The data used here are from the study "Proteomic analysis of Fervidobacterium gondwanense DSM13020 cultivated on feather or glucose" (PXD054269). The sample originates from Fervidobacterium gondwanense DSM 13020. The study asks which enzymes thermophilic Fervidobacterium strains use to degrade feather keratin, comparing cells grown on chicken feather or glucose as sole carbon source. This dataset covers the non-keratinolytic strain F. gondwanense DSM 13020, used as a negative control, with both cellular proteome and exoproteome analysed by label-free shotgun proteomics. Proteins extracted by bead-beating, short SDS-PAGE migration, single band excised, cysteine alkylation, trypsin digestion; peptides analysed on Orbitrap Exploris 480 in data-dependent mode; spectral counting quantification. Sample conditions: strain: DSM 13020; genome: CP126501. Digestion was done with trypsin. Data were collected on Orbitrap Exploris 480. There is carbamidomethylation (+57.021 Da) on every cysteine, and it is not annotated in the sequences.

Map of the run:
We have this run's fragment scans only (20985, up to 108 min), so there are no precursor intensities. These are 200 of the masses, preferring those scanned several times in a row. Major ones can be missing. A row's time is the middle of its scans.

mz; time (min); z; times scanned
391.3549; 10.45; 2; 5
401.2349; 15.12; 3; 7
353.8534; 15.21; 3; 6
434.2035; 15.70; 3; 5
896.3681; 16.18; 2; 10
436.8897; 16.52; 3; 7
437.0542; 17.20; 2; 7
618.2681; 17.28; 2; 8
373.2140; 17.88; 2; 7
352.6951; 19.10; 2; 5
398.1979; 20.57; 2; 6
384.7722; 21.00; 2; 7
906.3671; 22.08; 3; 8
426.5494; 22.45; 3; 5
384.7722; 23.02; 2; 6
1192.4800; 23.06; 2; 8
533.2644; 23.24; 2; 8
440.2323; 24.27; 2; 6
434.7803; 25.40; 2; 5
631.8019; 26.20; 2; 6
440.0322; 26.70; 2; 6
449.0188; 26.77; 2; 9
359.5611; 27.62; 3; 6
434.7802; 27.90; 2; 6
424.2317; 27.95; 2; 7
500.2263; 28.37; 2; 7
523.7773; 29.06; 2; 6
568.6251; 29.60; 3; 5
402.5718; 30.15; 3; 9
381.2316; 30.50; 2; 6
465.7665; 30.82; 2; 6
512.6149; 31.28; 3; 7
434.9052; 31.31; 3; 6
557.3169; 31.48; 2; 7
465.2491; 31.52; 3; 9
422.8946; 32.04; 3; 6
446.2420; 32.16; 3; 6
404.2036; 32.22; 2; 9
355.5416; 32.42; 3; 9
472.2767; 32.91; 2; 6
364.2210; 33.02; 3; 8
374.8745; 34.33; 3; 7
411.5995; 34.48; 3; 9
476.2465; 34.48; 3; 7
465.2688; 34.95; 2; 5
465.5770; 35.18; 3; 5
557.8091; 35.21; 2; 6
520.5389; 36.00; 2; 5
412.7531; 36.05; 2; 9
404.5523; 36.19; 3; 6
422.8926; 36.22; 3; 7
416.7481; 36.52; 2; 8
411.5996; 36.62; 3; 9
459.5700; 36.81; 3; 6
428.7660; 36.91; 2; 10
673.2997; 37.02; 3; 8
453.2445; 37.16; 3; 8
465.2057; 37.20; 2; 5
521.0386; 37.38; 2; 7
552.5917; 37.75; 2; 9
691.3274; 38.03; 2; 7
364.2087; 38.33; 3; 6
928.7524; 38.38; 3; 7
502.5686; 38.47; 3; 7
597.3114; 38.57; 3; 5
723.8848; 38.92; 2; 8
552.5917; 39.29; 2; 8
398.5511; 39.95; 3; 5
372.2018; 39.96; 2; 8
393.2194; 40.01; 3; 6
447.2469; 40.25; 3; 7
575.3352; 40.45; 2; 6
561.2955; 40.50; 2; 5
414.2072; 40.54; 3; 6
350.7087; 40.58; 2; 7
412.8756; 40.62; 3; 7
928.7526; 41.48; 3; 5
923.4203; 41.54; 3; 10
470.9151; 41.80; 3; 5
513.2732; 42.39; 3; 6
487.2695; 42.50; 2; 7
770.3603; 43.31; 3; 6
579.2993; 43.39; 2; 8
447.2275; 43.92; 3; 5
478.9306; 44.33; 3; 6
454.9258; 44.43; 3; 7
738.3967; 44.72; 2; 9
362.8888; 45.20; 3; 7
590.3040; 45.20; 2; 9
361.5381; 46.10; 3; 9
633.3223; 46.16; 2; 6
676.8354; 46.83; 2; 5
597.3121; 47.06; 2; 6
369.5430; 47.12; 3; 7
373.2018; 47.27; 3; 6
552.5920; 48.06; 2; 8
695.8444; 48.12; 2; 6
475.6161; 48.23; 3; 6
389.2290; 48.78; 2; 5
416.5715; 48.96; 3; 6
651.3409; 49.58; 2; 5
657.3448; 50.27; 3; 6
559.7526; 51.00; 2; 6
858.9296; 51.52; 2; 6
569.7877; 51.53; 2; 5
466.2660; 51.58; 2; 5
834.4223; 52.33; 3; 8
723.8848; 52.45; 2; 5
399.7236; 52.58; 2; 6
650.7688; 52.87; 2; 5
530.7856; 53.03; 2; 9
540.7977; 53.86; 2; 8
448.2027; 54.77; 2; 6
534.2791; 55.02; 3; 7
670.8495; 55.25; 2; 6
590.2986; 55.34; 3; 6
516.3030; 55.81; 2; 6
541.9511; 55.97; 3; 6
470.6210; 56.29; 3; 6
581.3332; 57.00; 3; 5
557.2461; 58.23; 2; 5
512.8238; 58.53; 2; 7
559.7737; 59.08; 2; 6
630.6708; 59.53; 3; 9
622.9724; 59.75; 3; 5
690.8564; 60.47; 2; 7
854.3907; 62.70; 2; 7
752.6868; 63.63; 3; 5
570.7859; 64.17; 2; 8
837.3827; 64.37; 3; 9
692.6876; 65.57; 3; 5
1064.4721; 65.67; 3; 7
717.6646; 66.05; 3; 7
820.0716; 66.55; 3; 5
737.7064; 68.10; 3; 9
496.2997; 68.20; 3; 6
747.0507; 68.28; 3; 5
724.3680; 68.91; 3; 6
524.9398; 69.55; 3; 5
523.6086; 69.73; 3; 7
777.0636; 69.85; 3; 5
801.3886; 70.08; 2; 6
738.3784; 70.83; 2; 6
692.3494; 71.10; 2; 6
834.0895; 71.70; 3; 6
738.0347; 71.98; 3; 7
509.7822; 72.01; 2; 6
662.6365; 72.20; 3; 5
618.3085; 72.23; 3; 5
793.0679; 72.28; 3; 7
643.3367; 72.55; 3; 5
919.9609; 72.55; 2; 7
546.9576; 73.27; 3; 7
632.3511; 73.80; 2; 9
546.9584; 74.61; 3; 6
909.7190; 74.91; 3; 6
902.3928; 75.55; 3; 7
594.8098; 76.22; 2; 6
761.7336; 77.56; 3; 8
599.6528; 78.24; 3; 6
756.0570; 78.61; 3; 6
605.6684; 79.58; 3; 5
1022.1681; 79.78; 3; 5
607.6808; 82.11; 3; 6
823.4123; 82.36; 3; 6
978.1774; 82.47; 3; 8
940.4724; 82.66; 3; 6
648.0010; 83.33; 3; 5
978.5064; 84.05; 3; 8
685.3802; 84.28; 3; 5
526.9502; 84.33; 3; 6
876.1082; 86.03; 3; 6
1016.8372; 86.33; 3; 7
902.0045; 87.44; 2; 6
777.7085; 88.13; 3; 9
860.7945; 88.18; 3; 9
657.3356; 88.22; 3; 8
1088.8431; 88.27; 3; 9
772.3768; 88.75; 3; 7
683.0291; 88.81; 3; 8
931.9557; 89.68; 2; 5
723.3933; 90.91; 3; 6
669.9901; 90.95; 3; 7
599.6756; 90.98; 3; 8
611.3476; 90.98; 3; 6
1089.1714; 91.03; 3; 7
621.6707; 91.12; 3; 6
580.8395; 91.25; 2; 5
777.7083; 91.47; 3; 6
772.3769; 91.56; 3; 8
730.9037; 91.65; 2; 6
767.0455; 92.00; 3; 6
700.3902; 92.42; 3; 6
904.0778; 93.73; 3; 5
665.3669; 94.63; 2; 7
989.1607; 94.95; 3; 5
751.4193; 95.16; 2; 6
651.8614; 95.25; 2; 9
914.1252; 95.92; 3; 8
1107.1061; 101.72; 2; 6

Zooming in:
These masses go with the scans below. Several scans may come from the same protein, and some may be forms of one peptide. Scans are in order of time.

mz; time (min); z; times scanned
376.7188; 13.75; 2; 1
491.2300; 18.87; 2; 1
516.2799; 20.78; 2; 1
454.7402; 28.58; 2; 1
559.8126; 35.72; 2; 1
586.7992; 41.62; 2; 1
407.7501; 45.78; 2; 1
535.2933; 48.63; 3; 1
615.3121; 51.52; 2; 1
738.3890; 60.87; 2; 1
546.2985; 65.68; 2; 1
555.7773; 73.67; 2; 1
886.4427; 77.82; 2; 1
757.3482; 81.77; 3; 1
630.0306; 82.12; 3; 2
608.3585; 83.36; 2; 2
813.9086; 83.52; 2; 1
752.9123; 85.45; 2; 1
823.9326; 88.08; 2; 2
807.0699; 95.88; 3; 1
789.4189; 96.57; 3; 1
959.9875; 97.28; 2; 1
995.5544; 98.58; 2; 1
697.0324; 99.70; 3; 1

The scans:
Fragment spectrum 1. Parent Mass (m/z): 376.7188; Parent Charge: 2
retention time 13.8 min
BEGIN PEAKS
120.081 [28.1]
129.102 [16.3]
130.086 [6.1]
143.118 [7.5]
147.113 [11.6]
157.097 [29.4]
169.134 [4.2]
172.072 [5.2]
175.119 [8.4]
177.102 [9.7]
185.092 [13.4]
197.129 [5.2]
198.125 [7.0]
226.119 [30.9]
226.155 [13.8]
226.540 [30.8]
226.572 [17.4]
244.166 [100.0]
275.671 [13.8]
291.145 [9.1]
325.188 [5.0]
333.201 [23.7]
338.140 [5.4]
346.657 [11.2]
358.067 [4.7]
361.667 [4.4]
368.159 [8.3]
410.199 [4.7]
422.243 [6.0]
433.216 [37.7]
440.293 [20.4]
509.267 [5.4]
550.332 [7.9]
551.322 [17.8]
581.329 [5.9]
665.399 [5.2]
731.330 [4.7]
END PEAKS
Leading candidate: SPQPVPK [99%]
Source protein: Peptide/nickel transport system substrate-binding protein (SAMN02745226_01429, A0A1M7T0D4)
Fragment annotation: 129.102 is y1-H2O+; 130.086 is y1-NH3+; 147.113 is y1+; 157.097 is a2+; 169.134 is internal PV-CO; 185.092 is b2+; 197.129 is internal PV; 198.125 is internal PQ-CO; 226.119 is internal PQ; 226.155 is y2-H2O+; 244.166 is y2+; 325.188 is internal QPV; 333.201 is y6++; 410.199 is b4+; 422.243 is internal PQPV; 440.293 is y4+; 509.267 is b5+; 551.322 is y5-NH3+; 665.399 is y6+

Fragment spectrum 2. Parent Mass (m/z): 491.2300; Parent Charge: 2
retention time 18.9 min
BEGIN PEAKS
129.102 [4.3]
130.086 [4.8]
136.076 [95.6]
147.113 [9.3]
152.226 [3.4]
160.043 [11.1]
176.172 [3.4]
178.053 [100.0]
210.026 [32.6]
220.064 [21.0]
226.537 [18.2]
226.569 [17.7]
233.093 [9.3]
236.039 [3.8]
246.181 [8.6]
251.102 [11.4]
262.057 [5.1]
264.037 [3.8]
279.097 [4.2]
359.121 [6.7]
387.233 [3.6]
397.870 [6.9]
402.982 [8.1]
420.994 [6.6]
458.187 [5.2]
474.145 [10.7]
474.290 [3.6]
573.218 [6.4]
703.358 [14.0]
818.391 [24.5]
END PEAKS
Leading candidate: YDNDEVVK [99%]
Source protein: Peptide/nickel transport system substrate-binding protein (SAMN02745226_01429, A0A1M7T0D4)
Fragment annotation: 129.102 is y1-H2O+; 130.086 is y1-NH3+; 136.076 is imm. Y; 147.113 is y1+; 246.181 is y2+; 251.102 is a2+; 279.097 is b2+; 359.121 is internal NDE; 458.187 is internal NDEV; 474.145 is internal DNDE; 474.290 is y4+; 703.358 is y6+; 818.391 is y7+

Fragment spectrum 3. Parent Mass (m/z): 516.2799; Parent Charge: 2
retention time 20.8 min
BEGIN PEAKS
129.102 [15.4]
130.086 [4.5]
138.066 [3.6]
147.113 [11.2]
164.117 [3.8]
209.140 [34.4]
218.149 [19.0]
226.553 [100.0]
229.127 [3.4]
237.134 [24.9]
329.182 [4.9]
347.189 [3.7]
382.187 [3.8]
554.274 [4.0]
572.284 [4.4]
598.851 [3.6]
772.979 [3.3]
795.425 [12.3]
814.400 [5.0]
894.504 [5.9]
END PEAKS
Leading candidate: HVYTALEAK [99%]
Source protein: Peptide/nickel transport system substrate-binding protein (SAMN02745226_01429, A0A1M7T0D4)
Fragment annotation: 129.102 is y1-H2O+; 130.086 is y1-NH3+; 147.113 is y1+; 209.140 is a2+; 218.149 is y2+; 237.134 is b2+; 329.182 is y3-H2O+; 347.189 is y3+; 382.187 is b3-H2O+; 554.274 is b5-H2O+; 572.284 is b5+; 795.425 is y7+; 814.400 is b7+; 894.504 is y8+

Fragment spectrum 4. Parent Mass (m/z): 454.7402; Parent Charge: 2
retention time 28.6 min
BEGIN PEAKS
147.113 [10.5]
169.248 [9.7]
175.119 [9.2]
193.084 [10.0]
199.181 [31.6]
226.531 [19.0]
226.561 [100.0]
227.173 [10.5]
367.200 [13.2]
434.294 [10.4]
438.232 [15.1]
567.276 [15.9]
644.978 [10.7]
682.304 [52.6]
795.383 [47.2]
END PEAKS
Leading candidate: ILDEAGYK [99%]
Source protein: Peptide/nickel transport system substrate-binding protein (SAMN02745226_01429, A0A1M7T0D4)
Fragment annotation: 147.113 is y1+; 199.181 is a2+; 227.173 is b2+; 367.200 is y3+; 438.232 is y4+; 567.276 is y5+; 682.304 is y6+; 795.383 is y7+

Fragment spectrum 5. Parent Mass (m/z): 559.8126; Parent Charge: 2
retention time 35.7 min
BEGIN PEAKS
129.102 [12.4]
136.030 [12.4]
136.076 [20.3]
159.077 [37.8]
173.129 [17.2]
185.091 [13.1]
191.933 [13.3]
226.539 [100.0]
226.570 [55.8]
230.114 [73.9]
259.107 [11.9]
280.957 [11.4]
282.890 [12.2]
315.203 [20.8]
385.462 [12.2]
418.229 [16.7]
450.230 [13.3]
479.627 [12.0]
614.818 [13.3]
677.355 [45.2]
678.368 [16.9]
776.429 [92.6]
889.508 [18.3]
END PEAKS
Leading candidate: TGAIVNISSTR [99%]
Source protein: NAD(P)-dependent dehydrogenase, short-chain alcohol dehydrogenase family (SAMN02745226_01813, A0A1M7TC34)
Fragment annotation: 159.077 is b2+; 230.114 is b3+; 450.230 is y4+; 677.355 is y6+; 776.429 is y7+; 889.508 is y8+

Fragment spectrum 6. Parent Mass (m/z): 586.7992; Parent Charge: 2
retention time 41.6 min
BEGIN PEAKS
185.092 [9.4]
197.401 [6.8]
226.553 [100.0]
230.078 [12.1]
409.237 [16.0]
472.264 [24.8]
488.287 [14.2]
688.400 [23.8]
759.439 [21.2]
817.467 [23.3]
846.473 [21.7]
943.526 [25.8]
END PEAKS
Leading candidate: DNPSASLAIER [99%]
Source protein: Peptide/nickel transport system substrate-binding protein (SAMN02745226_01429, A0A1M7T0D4)
Fragment annotation: 185.092 is internal PS; 230.078 is b2+; 472.264 is y9++; 488.287 is y4+; 688.400 is y6+; 759.439 is y7+; 846.473 is y8+; 943.526 is y9+

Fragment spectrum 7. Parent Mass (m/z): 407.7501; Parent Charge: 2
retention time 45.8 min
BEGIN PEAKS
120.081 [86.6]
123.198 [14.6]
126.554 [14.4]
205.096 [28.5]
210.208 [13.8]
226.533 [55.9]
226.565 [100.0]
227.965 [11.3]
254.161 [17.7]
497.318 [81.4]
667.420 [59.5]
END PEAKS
Leading candidate: FGLPRPK [95%]
Source protein: Peptide/nickel transport system substrate-binding protein (SAMN02745226_01429, A0A1M7T0D4)
Fragment annotation: 120.081 is imm. F; 205.096 is b2+; 254.161 is internal PR; 497.318 is y4+; 667.420 is y6+

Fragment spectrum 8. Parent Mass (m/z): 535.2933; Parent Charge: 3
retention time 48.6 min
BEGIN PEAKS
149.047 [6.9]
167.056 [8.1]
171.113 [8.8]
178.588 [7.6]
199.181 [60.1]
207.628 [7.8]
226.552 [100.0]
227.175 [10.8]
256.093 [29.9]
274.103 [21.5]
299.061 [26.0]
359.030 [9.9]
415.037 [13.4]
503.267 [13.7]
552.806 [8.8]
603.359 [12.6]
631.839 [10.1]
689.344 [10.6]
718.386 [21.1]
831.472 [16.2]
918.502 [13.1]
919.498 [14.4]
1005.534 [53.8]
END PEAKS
Leading candidate: LLDSAVSSLDSNVRK [99%]
Source protein: Peptide/nickel transport system substrate-binding protein (SAMN02745226_01429, A0A1M7T0D4)
Fragment annotation: 171.113 is internal AV; 199.181 is a2+; 227.175 is b2+; 256.093 is internal DSA-H2O; 274.103 is internal DSA; 503.267 is y9++; 552.806 is y10++; 603.359 is y5+; 631.839 is y12++; 689.344 is y13++; 718.386 is y6+; 831.472 is y7+; 918.502 is y8+; 919.498 is y8+ M+1; 1005.534 is y9+

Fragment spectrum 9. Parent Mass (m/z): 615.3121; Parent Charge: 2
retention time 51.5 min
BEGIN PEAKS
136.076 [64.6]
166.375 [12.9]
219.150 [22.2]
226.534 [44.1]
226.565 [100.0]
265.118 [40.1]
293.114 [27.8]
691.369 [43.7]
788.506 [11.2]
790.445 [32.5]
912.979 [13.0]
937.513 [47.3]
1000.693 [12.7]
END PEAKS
Leading candidate: YEFVNSTTLR [90%]
Source protein: Peptide/nickel transport system substrate-binding protein (SAMN02745226_01429, A0A1M7T0D4)
Fragment annotation: 136.076 is imm. Y; 265.118 is a2+; 293.114 is b2+; 691.369 is y6+; 790.445 is y7+; 937.513 is y8+

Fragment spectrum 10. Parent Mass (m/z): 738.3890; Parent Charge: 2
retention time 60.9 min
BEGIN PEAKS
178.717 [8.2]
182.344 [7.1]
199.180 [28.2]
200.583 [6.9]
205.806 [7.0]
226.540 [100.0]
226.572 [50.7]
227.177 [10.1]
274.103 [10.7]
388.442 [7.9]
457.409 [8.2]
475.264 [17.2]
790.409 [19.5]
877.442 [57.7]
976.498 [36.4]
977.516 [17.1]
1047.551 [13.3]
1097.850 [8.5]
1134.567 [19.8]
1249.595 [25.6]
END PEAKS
Against scan 8, this peptide measures about 128.09 Da lighter. The peaks in common include that scan's b2+. Moved by the same mass: that scan's y5+ to 475.264 (y4+ here), y8+ to 790.409 (y7+ here), y9+ to 877.442 (y8+ here).
Leading candidate: LLDSAVSSLDSNVR [99%]
Source protein: Peptide/nickel transport system substrate-binding protein (SAMN02745226_01429, A0A1M7T0D4)
Fragment annotation: 199.180 is a2+; 227.177 is b2+; 274.103 is internal DSA; 475.264 is y4+; 790.409 is y7+; 877.442 is y8+; 976.498 is y9+; 1047.551 is y10+; 1134.567 is y11+; 1249.595 is y12+

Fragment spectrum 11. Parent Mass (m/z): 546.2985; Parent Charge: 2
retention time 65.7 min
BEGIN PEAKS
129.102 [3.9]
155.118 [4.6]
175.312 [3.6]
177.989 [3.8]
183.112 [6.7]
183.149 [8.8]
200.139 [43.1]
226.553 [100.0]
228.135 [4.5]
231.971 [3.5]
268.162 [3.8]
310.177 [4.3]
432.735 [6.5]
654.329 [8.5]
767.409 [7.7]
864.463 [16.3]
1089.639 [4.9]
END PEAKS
Leading candidate: NLPIGTWYK [99%]
Source protein: Peptide/nickel transport system substrate-binding protein (SAMN02745226_01429, A0A1M7T0D4)
Fragment annotation: 129.102 is y1-H2O+; 200.139 is a2+; 228.135 is b2+; 310.177 is y2+; 432.735 is y7++; 654.329 is y5+; 767.409 is y6+; 864.463 is y7+

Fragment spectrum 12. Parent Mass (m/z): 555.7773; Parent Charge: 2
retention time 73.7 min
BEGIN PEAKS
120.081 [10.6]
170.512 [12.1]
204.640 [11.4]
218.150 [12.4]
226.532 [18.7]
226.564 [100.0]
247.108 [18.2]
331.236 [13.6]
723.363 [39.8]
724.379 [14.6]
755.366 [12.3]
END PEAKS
Leading candidate: (pyro)-QYINYDLAK [90%]
Source protein: Peptide/nickel transport system substrate-binding protein (SAMN02745226_01429, A0A1M7T0D4)
Fragment annotation: 218.150 is y2+; 247.108 is a2+; 331.236 is y3+; 723.363 is y6+

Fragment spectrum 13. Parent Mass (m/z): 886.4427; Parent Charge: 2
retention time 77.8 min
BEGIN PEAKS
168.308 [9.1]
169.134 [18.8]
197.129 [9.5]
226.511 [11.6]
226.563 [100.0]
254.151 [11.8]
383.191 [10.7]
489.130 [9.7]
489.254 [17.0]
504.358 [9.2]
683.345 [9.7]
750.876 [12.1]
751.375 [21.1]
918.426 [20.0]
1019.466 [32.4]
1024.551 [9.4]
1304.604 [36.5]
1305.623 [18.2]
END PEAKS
Leading candidate: LSAPVGEVTWAGDWQR [90%]
Source protein: Peptide/nickel transport system substrate-binding protein (SAMN02745226_01429, A0A1M7T0D4)
Fragment annotation: 254.151 is b3-H2O+; 383.191 is internal PVGE; 489.254 is y3+; 750.876 is y13++; 751.375 is y13++ M+1; 918.426 is y7+; 1019.466 is y8+; 1304.604 is y11+

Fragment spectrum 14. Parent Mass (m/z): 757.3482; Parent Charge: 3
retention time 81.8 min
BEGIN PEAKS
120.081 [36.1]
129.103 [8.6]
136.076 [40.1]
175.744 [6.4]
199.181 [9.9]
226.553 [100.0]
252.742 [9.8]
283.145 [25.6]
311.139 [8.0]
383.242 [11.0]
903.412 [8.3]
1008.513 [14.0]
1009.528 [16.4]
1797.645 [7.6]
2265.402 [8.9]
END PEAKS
Leading candidate: FYGDVSDEYSVSDFYLHVK [60%]
Source protein: NAD(P)-dependent dehydrogenase, short-chain alcohol dehydrogenase family (SAMN02745226_01813, A0A1M7TC34), if the peptide is right
Fragment annotation: 120.081 is imm. F; 129.103 is y1-H2O+; 136.076 is imm. Y; 283.145 is a2+; 311.139 is b2+; 383.242 is y3+; 1008.513 is y8+

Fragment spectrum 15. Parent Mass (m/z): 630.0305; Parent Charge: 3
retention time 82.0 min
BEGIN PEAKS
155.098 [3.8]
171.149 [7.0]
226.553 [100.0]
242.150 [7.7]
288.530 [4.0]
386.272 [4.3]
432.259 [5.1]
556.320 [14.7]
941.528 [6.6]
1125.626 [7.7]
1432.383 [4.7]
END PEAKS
Leading candidate: AGILGLTHALANSLGPNIR [60%]
Source protein: NAD(P)-dependent dehydrogenase, short-chain alcohol dehydrogenase family (SAMN02745226_01813, A0A1M7TC34), if the peptide is right
Fragment annotation: 242.150 is b3+; 556.320 is y5+; 941.528 is y9+; 1125.626 is y11+

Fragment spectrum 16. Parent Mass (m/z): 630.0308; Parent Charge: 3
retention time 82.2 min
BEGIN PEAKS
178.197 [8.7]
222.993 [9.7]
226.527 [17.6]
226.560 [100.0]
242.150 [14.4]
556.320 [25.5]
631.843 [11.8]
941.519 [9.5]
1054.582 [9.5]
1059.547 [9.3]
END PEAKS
Leading candidate: AGILGLTHALANSLGPNIR [90%]
Source protein: NAD(P)-dependent dehydrogenase, short-chain alcohol dehydrogenase family (SAMN02745226_01813, A0A1M7TC34)
Fragment annotation: 242.150 is b3+; 556.320 is y5+; 631.843 is y12++; 941.519 is y9+; 1054.582 is y10+

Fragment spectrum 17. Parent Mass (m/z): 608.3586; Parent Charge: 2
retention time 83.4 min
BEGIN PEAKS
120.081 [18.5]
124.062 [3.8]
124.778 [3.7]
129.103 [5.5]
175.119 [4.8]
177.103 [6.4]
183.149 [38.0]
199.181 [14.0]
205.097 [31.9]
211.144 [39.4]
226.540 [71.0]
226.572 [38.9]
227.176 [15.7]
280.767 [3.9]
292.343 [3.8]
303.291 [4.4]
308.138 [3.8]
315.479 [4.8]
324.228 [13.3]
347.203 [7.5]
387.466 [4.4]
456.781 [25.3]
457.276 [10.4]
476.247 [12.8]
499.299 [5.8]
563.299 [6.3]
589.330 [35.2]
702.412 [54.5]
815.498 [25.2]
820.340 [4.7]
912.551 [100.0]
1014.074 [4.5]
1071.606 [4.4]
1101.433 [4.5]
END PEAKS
Leading candidate: FGVPLILETAR [99%]
Source protein: NAD(P)-dependent dehydrogenase, short-chain alcohol dehydrogenase family (SAMN02745226_01813, A0A1M7TC34)
Fragment annotation: 120.081 is imm. F; 175.119 is y1+; 177.103 is a2+; 183.149 is internal PL-CO; 199.181 is internal LI-CO; 205.097 is b2+; 211.144 is internal PL; 227.176 is internal LI; 324.228 is internal PLI; 347.203 is y3+; 456.781 is y8++; 476.247 is y4+; 589.330 is y5+; 702.412 is y6+; 815.498 is y7+; 912.551 is y8+

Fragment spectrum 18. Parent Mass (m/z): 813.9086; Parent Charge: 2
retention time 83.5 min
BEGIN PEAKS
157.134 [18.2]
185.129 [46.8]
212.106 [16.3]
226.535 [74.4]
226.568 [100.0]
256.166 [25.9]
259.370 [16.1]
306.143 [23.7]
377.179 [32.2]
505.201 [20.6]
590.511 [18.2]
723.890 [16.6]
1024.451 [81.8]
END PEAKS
Leading candidate: AIAYAIPYEDMLEK [60%]
Source protein: Peptide/nickel transport system substrate-binding protein (SAMN02745226_01429, A0A1M7T0D4), if the peptide is right
Fragment annotation: 157.134 is a2+; 185.129 is b2+; 256.166 is b3+; 306.143 is internal AYA; 1024.451 is y8+

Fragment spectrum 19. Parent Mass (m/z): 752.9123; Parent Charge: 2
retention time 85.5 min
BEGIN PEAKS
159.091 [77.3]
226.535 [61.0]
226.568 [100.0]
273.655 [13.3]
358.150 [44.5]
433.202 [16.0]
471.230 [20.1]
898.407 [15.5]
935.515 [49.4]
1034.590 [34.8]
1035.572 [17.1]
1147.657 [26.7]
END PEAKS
Leading candidate: NGWLVGIIDFDKK [90%]
Source protein: NAD(P)-dependent dehydrogenase, short-chain alcohol dehydrogenase family (SAMN02745226_01813, A0A1M7TC34)
Fragment annotation: 159.091 is imm. W; 358.150 is b3+; 471.230 is b4+; 935.515 is y8+; 1034.590 is y9+; 1147.657 is y10+

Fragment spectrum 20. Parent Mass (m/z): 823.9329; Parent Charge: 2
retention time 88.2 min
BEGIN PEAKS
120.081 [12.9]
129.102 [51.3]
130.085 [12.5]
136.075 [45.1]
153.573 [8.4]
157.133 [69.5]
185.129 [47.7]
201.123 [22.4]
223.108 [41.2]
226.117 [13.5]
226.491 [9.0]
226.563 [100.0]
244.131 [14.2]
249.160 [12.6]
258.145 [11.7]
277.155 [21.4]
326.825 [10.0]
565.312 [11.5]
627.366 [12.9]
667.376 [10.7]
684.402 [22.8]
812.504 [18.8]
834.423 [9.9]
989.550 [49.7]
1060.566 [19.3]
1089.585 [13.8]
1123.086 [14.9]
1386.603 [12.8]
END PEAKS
Leading candidate: LYFYAPDIVVYQR [90%]
Source protein: Peptide/nickel transport system substrate-binding protein (SAMN02745226_01429, A0A1M7T0D4)
Fragment annotation: 120.081 is imm. F; 136.075 is imm. Y; 249.160 is a2+; 277.155 is b2+; 565.312 is y4+; 989.550 is y8+; 1060.566 is y9+

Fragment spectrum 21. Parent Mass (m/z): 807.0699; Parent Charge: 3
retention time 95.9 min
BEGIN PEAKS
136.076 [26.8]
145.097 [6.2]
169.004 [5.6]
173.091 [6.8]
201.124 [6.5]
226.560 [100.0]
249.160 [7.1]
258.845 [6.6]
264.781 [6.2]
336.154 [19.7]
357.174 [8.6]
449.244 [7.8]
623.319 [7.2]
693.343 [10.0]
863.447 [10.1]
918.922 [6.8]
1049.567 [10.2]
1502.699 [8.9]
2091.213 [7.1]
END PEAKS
Leading candidate: TAYILQDISSDYSVGLAHYFR [90%]
Source protein: Amino acid/amide ABC transporter substrate-binding protein, HAAT family (TC 3.A.1.4.-) (SAMN02745226_00285, A0A1M7RWZ1)
Fragment annotation: 136.076 is imm. Y; 145.097 is a2+; 173.091 is b2+; 336.154 is b3+; 357.174 is internal LQD; 449.244 is b4+; 693.343 is y5+; 863.447 is y7+

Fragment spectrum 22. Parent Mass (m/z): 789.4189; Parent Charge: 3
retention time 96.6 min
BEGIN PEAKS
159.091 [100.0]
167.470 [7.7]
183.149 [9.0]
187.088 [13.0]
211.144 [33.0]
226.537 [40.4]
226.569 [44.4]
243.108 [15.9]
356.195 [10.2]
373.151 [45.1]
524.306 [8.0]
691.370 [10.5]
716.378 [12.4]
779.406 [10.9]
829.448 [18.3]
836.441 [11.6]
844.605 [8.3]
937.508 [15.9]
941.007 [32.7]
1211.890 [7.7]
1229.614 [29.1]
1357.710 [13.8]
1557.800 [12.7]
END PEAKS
Leading candidate: DAWIPLIAEKYEFVNSTTLR [90%]
Source protein: Peptide/nickel transport system substrate-binding protein (SAMN02745226_01429, A0A1M7T0D4)
Fragment annotation: 159.091 is imm. W; 183.149 is internal IP-CO; 211.144 is internal IP; 373.151 is b3+; 524.306 is internal PLIAE; 691.370 is y6+; 779.406 is y13++; 937.508 is y8+; 941.007 is y16++; 1229.614 is y10+; 1357.710 is y11+; 1557.800 is y13+

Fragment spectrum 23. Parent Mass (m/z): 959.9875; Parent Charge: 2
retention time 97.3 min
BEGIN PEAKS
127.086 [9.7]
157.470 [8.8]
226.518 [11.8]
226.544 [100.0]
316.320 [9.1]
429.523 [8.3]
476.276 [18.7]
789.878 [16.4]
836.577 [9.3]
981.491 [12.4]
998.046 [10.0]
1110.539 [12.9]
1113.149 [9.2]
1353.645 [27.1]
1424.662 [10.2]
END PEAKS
Leading candidate: LGIGPGAGWENYIDSITR [90%]
Source protein: Peptide/nickel transport system substrate-binding protein (SAMN02745226_01429, A0A1M7T0D4)
Fragment annotation: 476.276 is y4+; 789.878 is y14++; 981.491 is y8+; 1110.539 is y9+; 1353.645 is y11+; 1424.662 is y12+

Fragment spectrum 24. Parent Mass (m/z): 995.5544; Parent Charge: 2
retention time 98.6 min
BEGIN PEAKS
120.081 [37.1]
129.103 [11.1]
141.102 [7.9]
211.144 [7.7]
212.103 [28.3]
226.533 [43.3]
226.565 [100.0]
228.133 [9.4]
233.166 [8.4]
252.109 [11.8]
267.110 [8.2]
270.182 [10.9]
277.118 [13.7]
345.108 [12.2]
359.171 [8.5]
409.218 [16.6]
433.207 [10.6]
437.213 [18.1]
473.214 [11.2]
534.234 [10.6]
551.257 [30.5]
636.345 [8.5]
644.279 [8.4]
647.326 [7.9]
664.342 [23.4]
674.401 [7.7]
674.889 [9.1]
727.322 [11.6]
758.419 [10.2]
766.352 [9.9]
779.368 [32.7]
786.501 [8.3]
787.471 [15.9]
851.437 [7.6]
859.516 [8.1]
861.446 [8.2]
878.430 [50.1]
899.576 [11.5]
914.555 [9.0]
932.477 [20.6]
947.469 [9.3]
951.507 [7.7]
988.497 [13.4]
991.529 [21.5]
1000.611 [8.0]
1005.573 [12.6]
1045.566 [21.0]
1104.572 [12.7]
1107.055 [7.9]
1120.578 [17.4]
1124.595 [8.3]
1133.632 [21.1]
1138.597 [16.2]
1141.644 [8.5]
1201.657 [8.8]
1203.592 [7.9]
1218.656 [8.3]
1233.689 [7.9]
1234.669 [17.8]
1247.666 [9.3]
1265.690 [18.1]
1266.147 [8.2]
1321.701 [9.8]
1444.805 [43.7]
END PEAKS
Leading candidate: IGVFEPLTGAFAAGGQLTLK [90%]
Source protein: Amino acid/amide ABC transporter substrate-binding protein, HAAT family (TC 3.A.1.4.-) (SAMN02745226_00285, A0A1M7RWZ1)
Fragment annotation: 120.081 is imm. F; 129.103 is y1-H2O+; 270.182 is b3+; 787.471 is y8+; 1005.573 is y10+; 1133.632 is y12+; 1234.669 is y13+; 1444.805 is y15+

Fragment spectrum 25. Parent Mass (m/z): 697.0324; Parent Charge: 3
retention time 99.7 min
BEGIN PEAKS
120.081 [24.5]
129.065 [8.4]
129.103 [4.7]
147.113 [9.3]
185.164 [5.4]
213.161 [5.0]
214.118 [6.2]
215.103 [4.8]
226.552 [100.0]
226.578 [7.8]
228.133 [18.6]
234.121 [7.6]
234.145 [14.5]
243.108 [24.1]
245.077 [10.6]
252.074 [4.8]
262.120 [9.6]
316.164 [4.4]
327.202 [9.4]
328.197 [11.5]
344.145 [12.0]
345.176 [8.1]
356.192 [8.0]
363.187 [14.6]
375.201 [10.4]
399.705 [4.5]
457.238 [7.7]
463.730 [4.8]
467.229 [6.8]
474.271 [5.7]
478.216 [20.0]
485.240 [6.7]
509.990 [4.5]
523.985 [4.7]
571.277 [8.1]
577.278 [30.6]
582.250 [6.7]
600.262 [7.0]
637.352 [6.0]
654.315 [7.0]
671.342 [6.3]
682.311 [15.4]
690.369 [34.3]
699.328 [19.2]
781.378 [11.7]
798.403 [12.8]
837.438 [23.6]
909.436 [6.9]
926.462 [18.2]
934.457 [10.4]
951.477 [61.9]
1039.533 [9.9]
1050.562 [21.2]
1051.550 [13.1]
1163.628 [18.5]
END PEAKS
Leading candidate: AGNIEDVVQLVNFLVDESK [99%]
Source protein: NAD(P)-dependent dehydrogenase, short-chain alcohol dehydrogenase family (SAMN02745226_01813, A0A1M7TC34)
Fragment annotation: 120.081 is imm. F; 129.065 is b2+; 129.103 is y1-H2O+; 147.113 is y1+; 185.164 is internal LV-CO; 213.161 is internal LV; 214.118 is internal VN; 215.103 is internal DV; 228.133 is internal NI; 234.145 is y2+; 243.108 is b3+; 245.077 is internal ED; 262.120 is internal NF; 327.202 is internal VVQ; 328.197 is a4+; 344.145 is internal EDV; 345.176 is y3-H2O+; 356.192 is b4+; 363.187 is y3+; 375.201 is internal NFL; 457.238 is a5+; 467.229 is b5-H2O+; 474.271 is internal LVNF; 478.216 is y4+; 485.240 is b5+; 577.278 is y5+; 582.250 is b6-H2O+; 600.262 is b6+; 637.352 is y11-H2O++; 682.311 is b7-NH3+; 690.369 is y6+; 699.328 is b7+; 781.378 is b8-NH3+; 798.403 is b8+; 837.438 is y7+; 909.436 is b9-NH3+; 926.462 is b9+; 934.457 is y8-NH3+; 951.477 is y8+; 1039.533 is b10+; 1050.562 is y9+; 1163.628 is y10+

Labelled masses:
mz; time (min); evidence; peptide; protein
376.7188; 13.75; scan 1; SPQPVPK; Peptide/nickel transport system substrate-binding protein (A0A1M7T0D4)
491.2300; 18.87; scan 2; YDNDEVVK; Peptide/nickel transport system substrate-binding protein (A0A1M7T0D4)
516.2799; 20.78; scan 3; HVYTALEAK; Peptide/nickel transport system substrate-binding protein (A0A1M7T0D4)
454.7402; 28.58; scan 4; ILDEAGYK; Peptide/nickel transport system substrate-binding protein (A0A1M7T0D4)
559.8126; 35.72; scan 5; TGAIVNISSTR; NAD(P)-dependent dehydrogenase, short-chain alcohol dehydrogenase family (A0A1M7TC34)
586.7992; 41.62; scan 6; DNPSASLAIER; Peptide/nickel transport system substrate-binding protein (A0A1M7T0D4)
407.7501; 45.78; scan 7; FGLPRPK; Peptide/nickel transport system substrate-binding protein (A0A1M7T0D4)
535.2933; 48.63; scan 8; LLDSAVSSLDSNVRK; Peptide/nickel transport system substrate-binding protein (A0A1M7T0D4)
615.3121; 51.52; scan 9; YEFVNSTTLR; Peptide/nickel transport system substrate-binding protein (A0A1M7T0D4)
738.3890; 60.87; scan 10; LLDSAVSSLDSNVR; Peptide/nickel transport system substrate-binding protein (A0A1M7T0D4)
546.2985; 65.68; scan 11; NLPIGTWYK; Peptide/nickel transport system substrate-binding protein (A0A1M7T0D4)
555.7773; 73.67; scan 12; (pyro)-QYINYDLAK; Peptide/nickel transport system substrate-binding protein (A0A1M7T0D4)
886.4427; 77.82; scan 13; LSAPVGEVTWAGDWQR; Peptide/nickel transport system substrate-binding protein (A0A1M7T0D4)
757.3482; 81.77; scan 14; FYGDVSDEYSVSDFYLHVK (uncertain); NAD(P)-dependent dehydrogenase, short-chain alcohol dehydrogenase family (A0A1M7TC34), if the peptide is right
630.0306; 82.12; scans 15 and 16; AGILGLTHALANSLGPNIR; NAD(P)-dependent dehydrogenase, short-chain alcohol dehydrogenase family (A0A1M7TC34)
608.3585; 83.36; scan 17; FGVPLILETAR; NAD(P)-dependent dehydrogenase, short-chain alcohol dehydrogenase family (A0A1M7TC34)
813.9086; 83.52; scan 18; AIAYAIPYEDMLEK (uncertain); Peptide/nickel transport system substrate-binding protein (A0A1M7T0D4), if the peptide is right
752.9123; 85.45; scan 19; NGWLVGIIDFDKK; NAD(P)-dependent dehydrogenase, short-chain alcohol dehydrogenase family (A0A1M7TC34)
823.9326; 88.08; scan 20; LYFYAPDIVVYQR; Peptide/nickel transport system substrate-binding protein (A0A1M7T0D4)
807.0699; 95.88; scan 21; TAYILQDISSDYSVGLAHYFR; Amino acid/amide ABC transporter substrate-binding protein, HAAT family (TC 3.A.1.4.-) (A0A1M7RWZ1)
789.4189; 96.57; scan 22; DAWIPLIAEKYEFVNSTTLR; Peptide/nickel transport system substrate-binding protein (A0A1M7T0D4)
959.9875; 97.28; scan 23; LGIGPGAGWENYIDSITR; Peptide/nickel transport system substrate-binding protein (A0A1M7T0D4)
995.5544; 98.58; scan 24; IGVFEPLTGAFAAGGQLTLK; Amino acid/amide ABC transporter substrate-binding protein, HAAT family (TC 3.A.1.4.-) (A0A1M7RWZ1)
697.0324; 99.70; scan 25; AGNIEDVVQLVNFLVDESK; NAD(P)-dependent dehydrogenase, short-chain alcohol dehydrogenase family (A0A1M7TC34)

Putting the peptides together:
- Scans 1, 2, 3, 4, 6, 7, 8, 9, 10, 11, 12, 13, 20, 22 and 23: 15 peptides of Peptide/nickel transport system substrate-binding protein (SAMN02745226_01429, A0A1M7T0D4). These scans cover residues 69-88, 118-135, 168-176, 199-211, 221-227, 236-246, 267-275, 341-349, 369-376, 468-506 and 572-578 of its 604 residues. Scan 18 may belong here too.
- Scans 5, 16, 17, 19 and 25: 5 peptides of NAD(P)-dependent dehydrogenase, short-chain alcohol dehydrogenase family (SAMN02745226_01813, A0A1M7TC34). These scans cover residues 27-39, 117-138, 154-172 and 201-219 of its 241 residues. Scans 14 and 15 may belong here too.
- Scans 21 and 24: 2 peptides of Amino acid/amide ABC transporter substrate-binding protein, HAAT family (TC 3.A.1.4.-) (SAMN02745226_00285, A0A1M7RWZ1). These scans cover residues 22-41 and 154-174 of its 370 residues.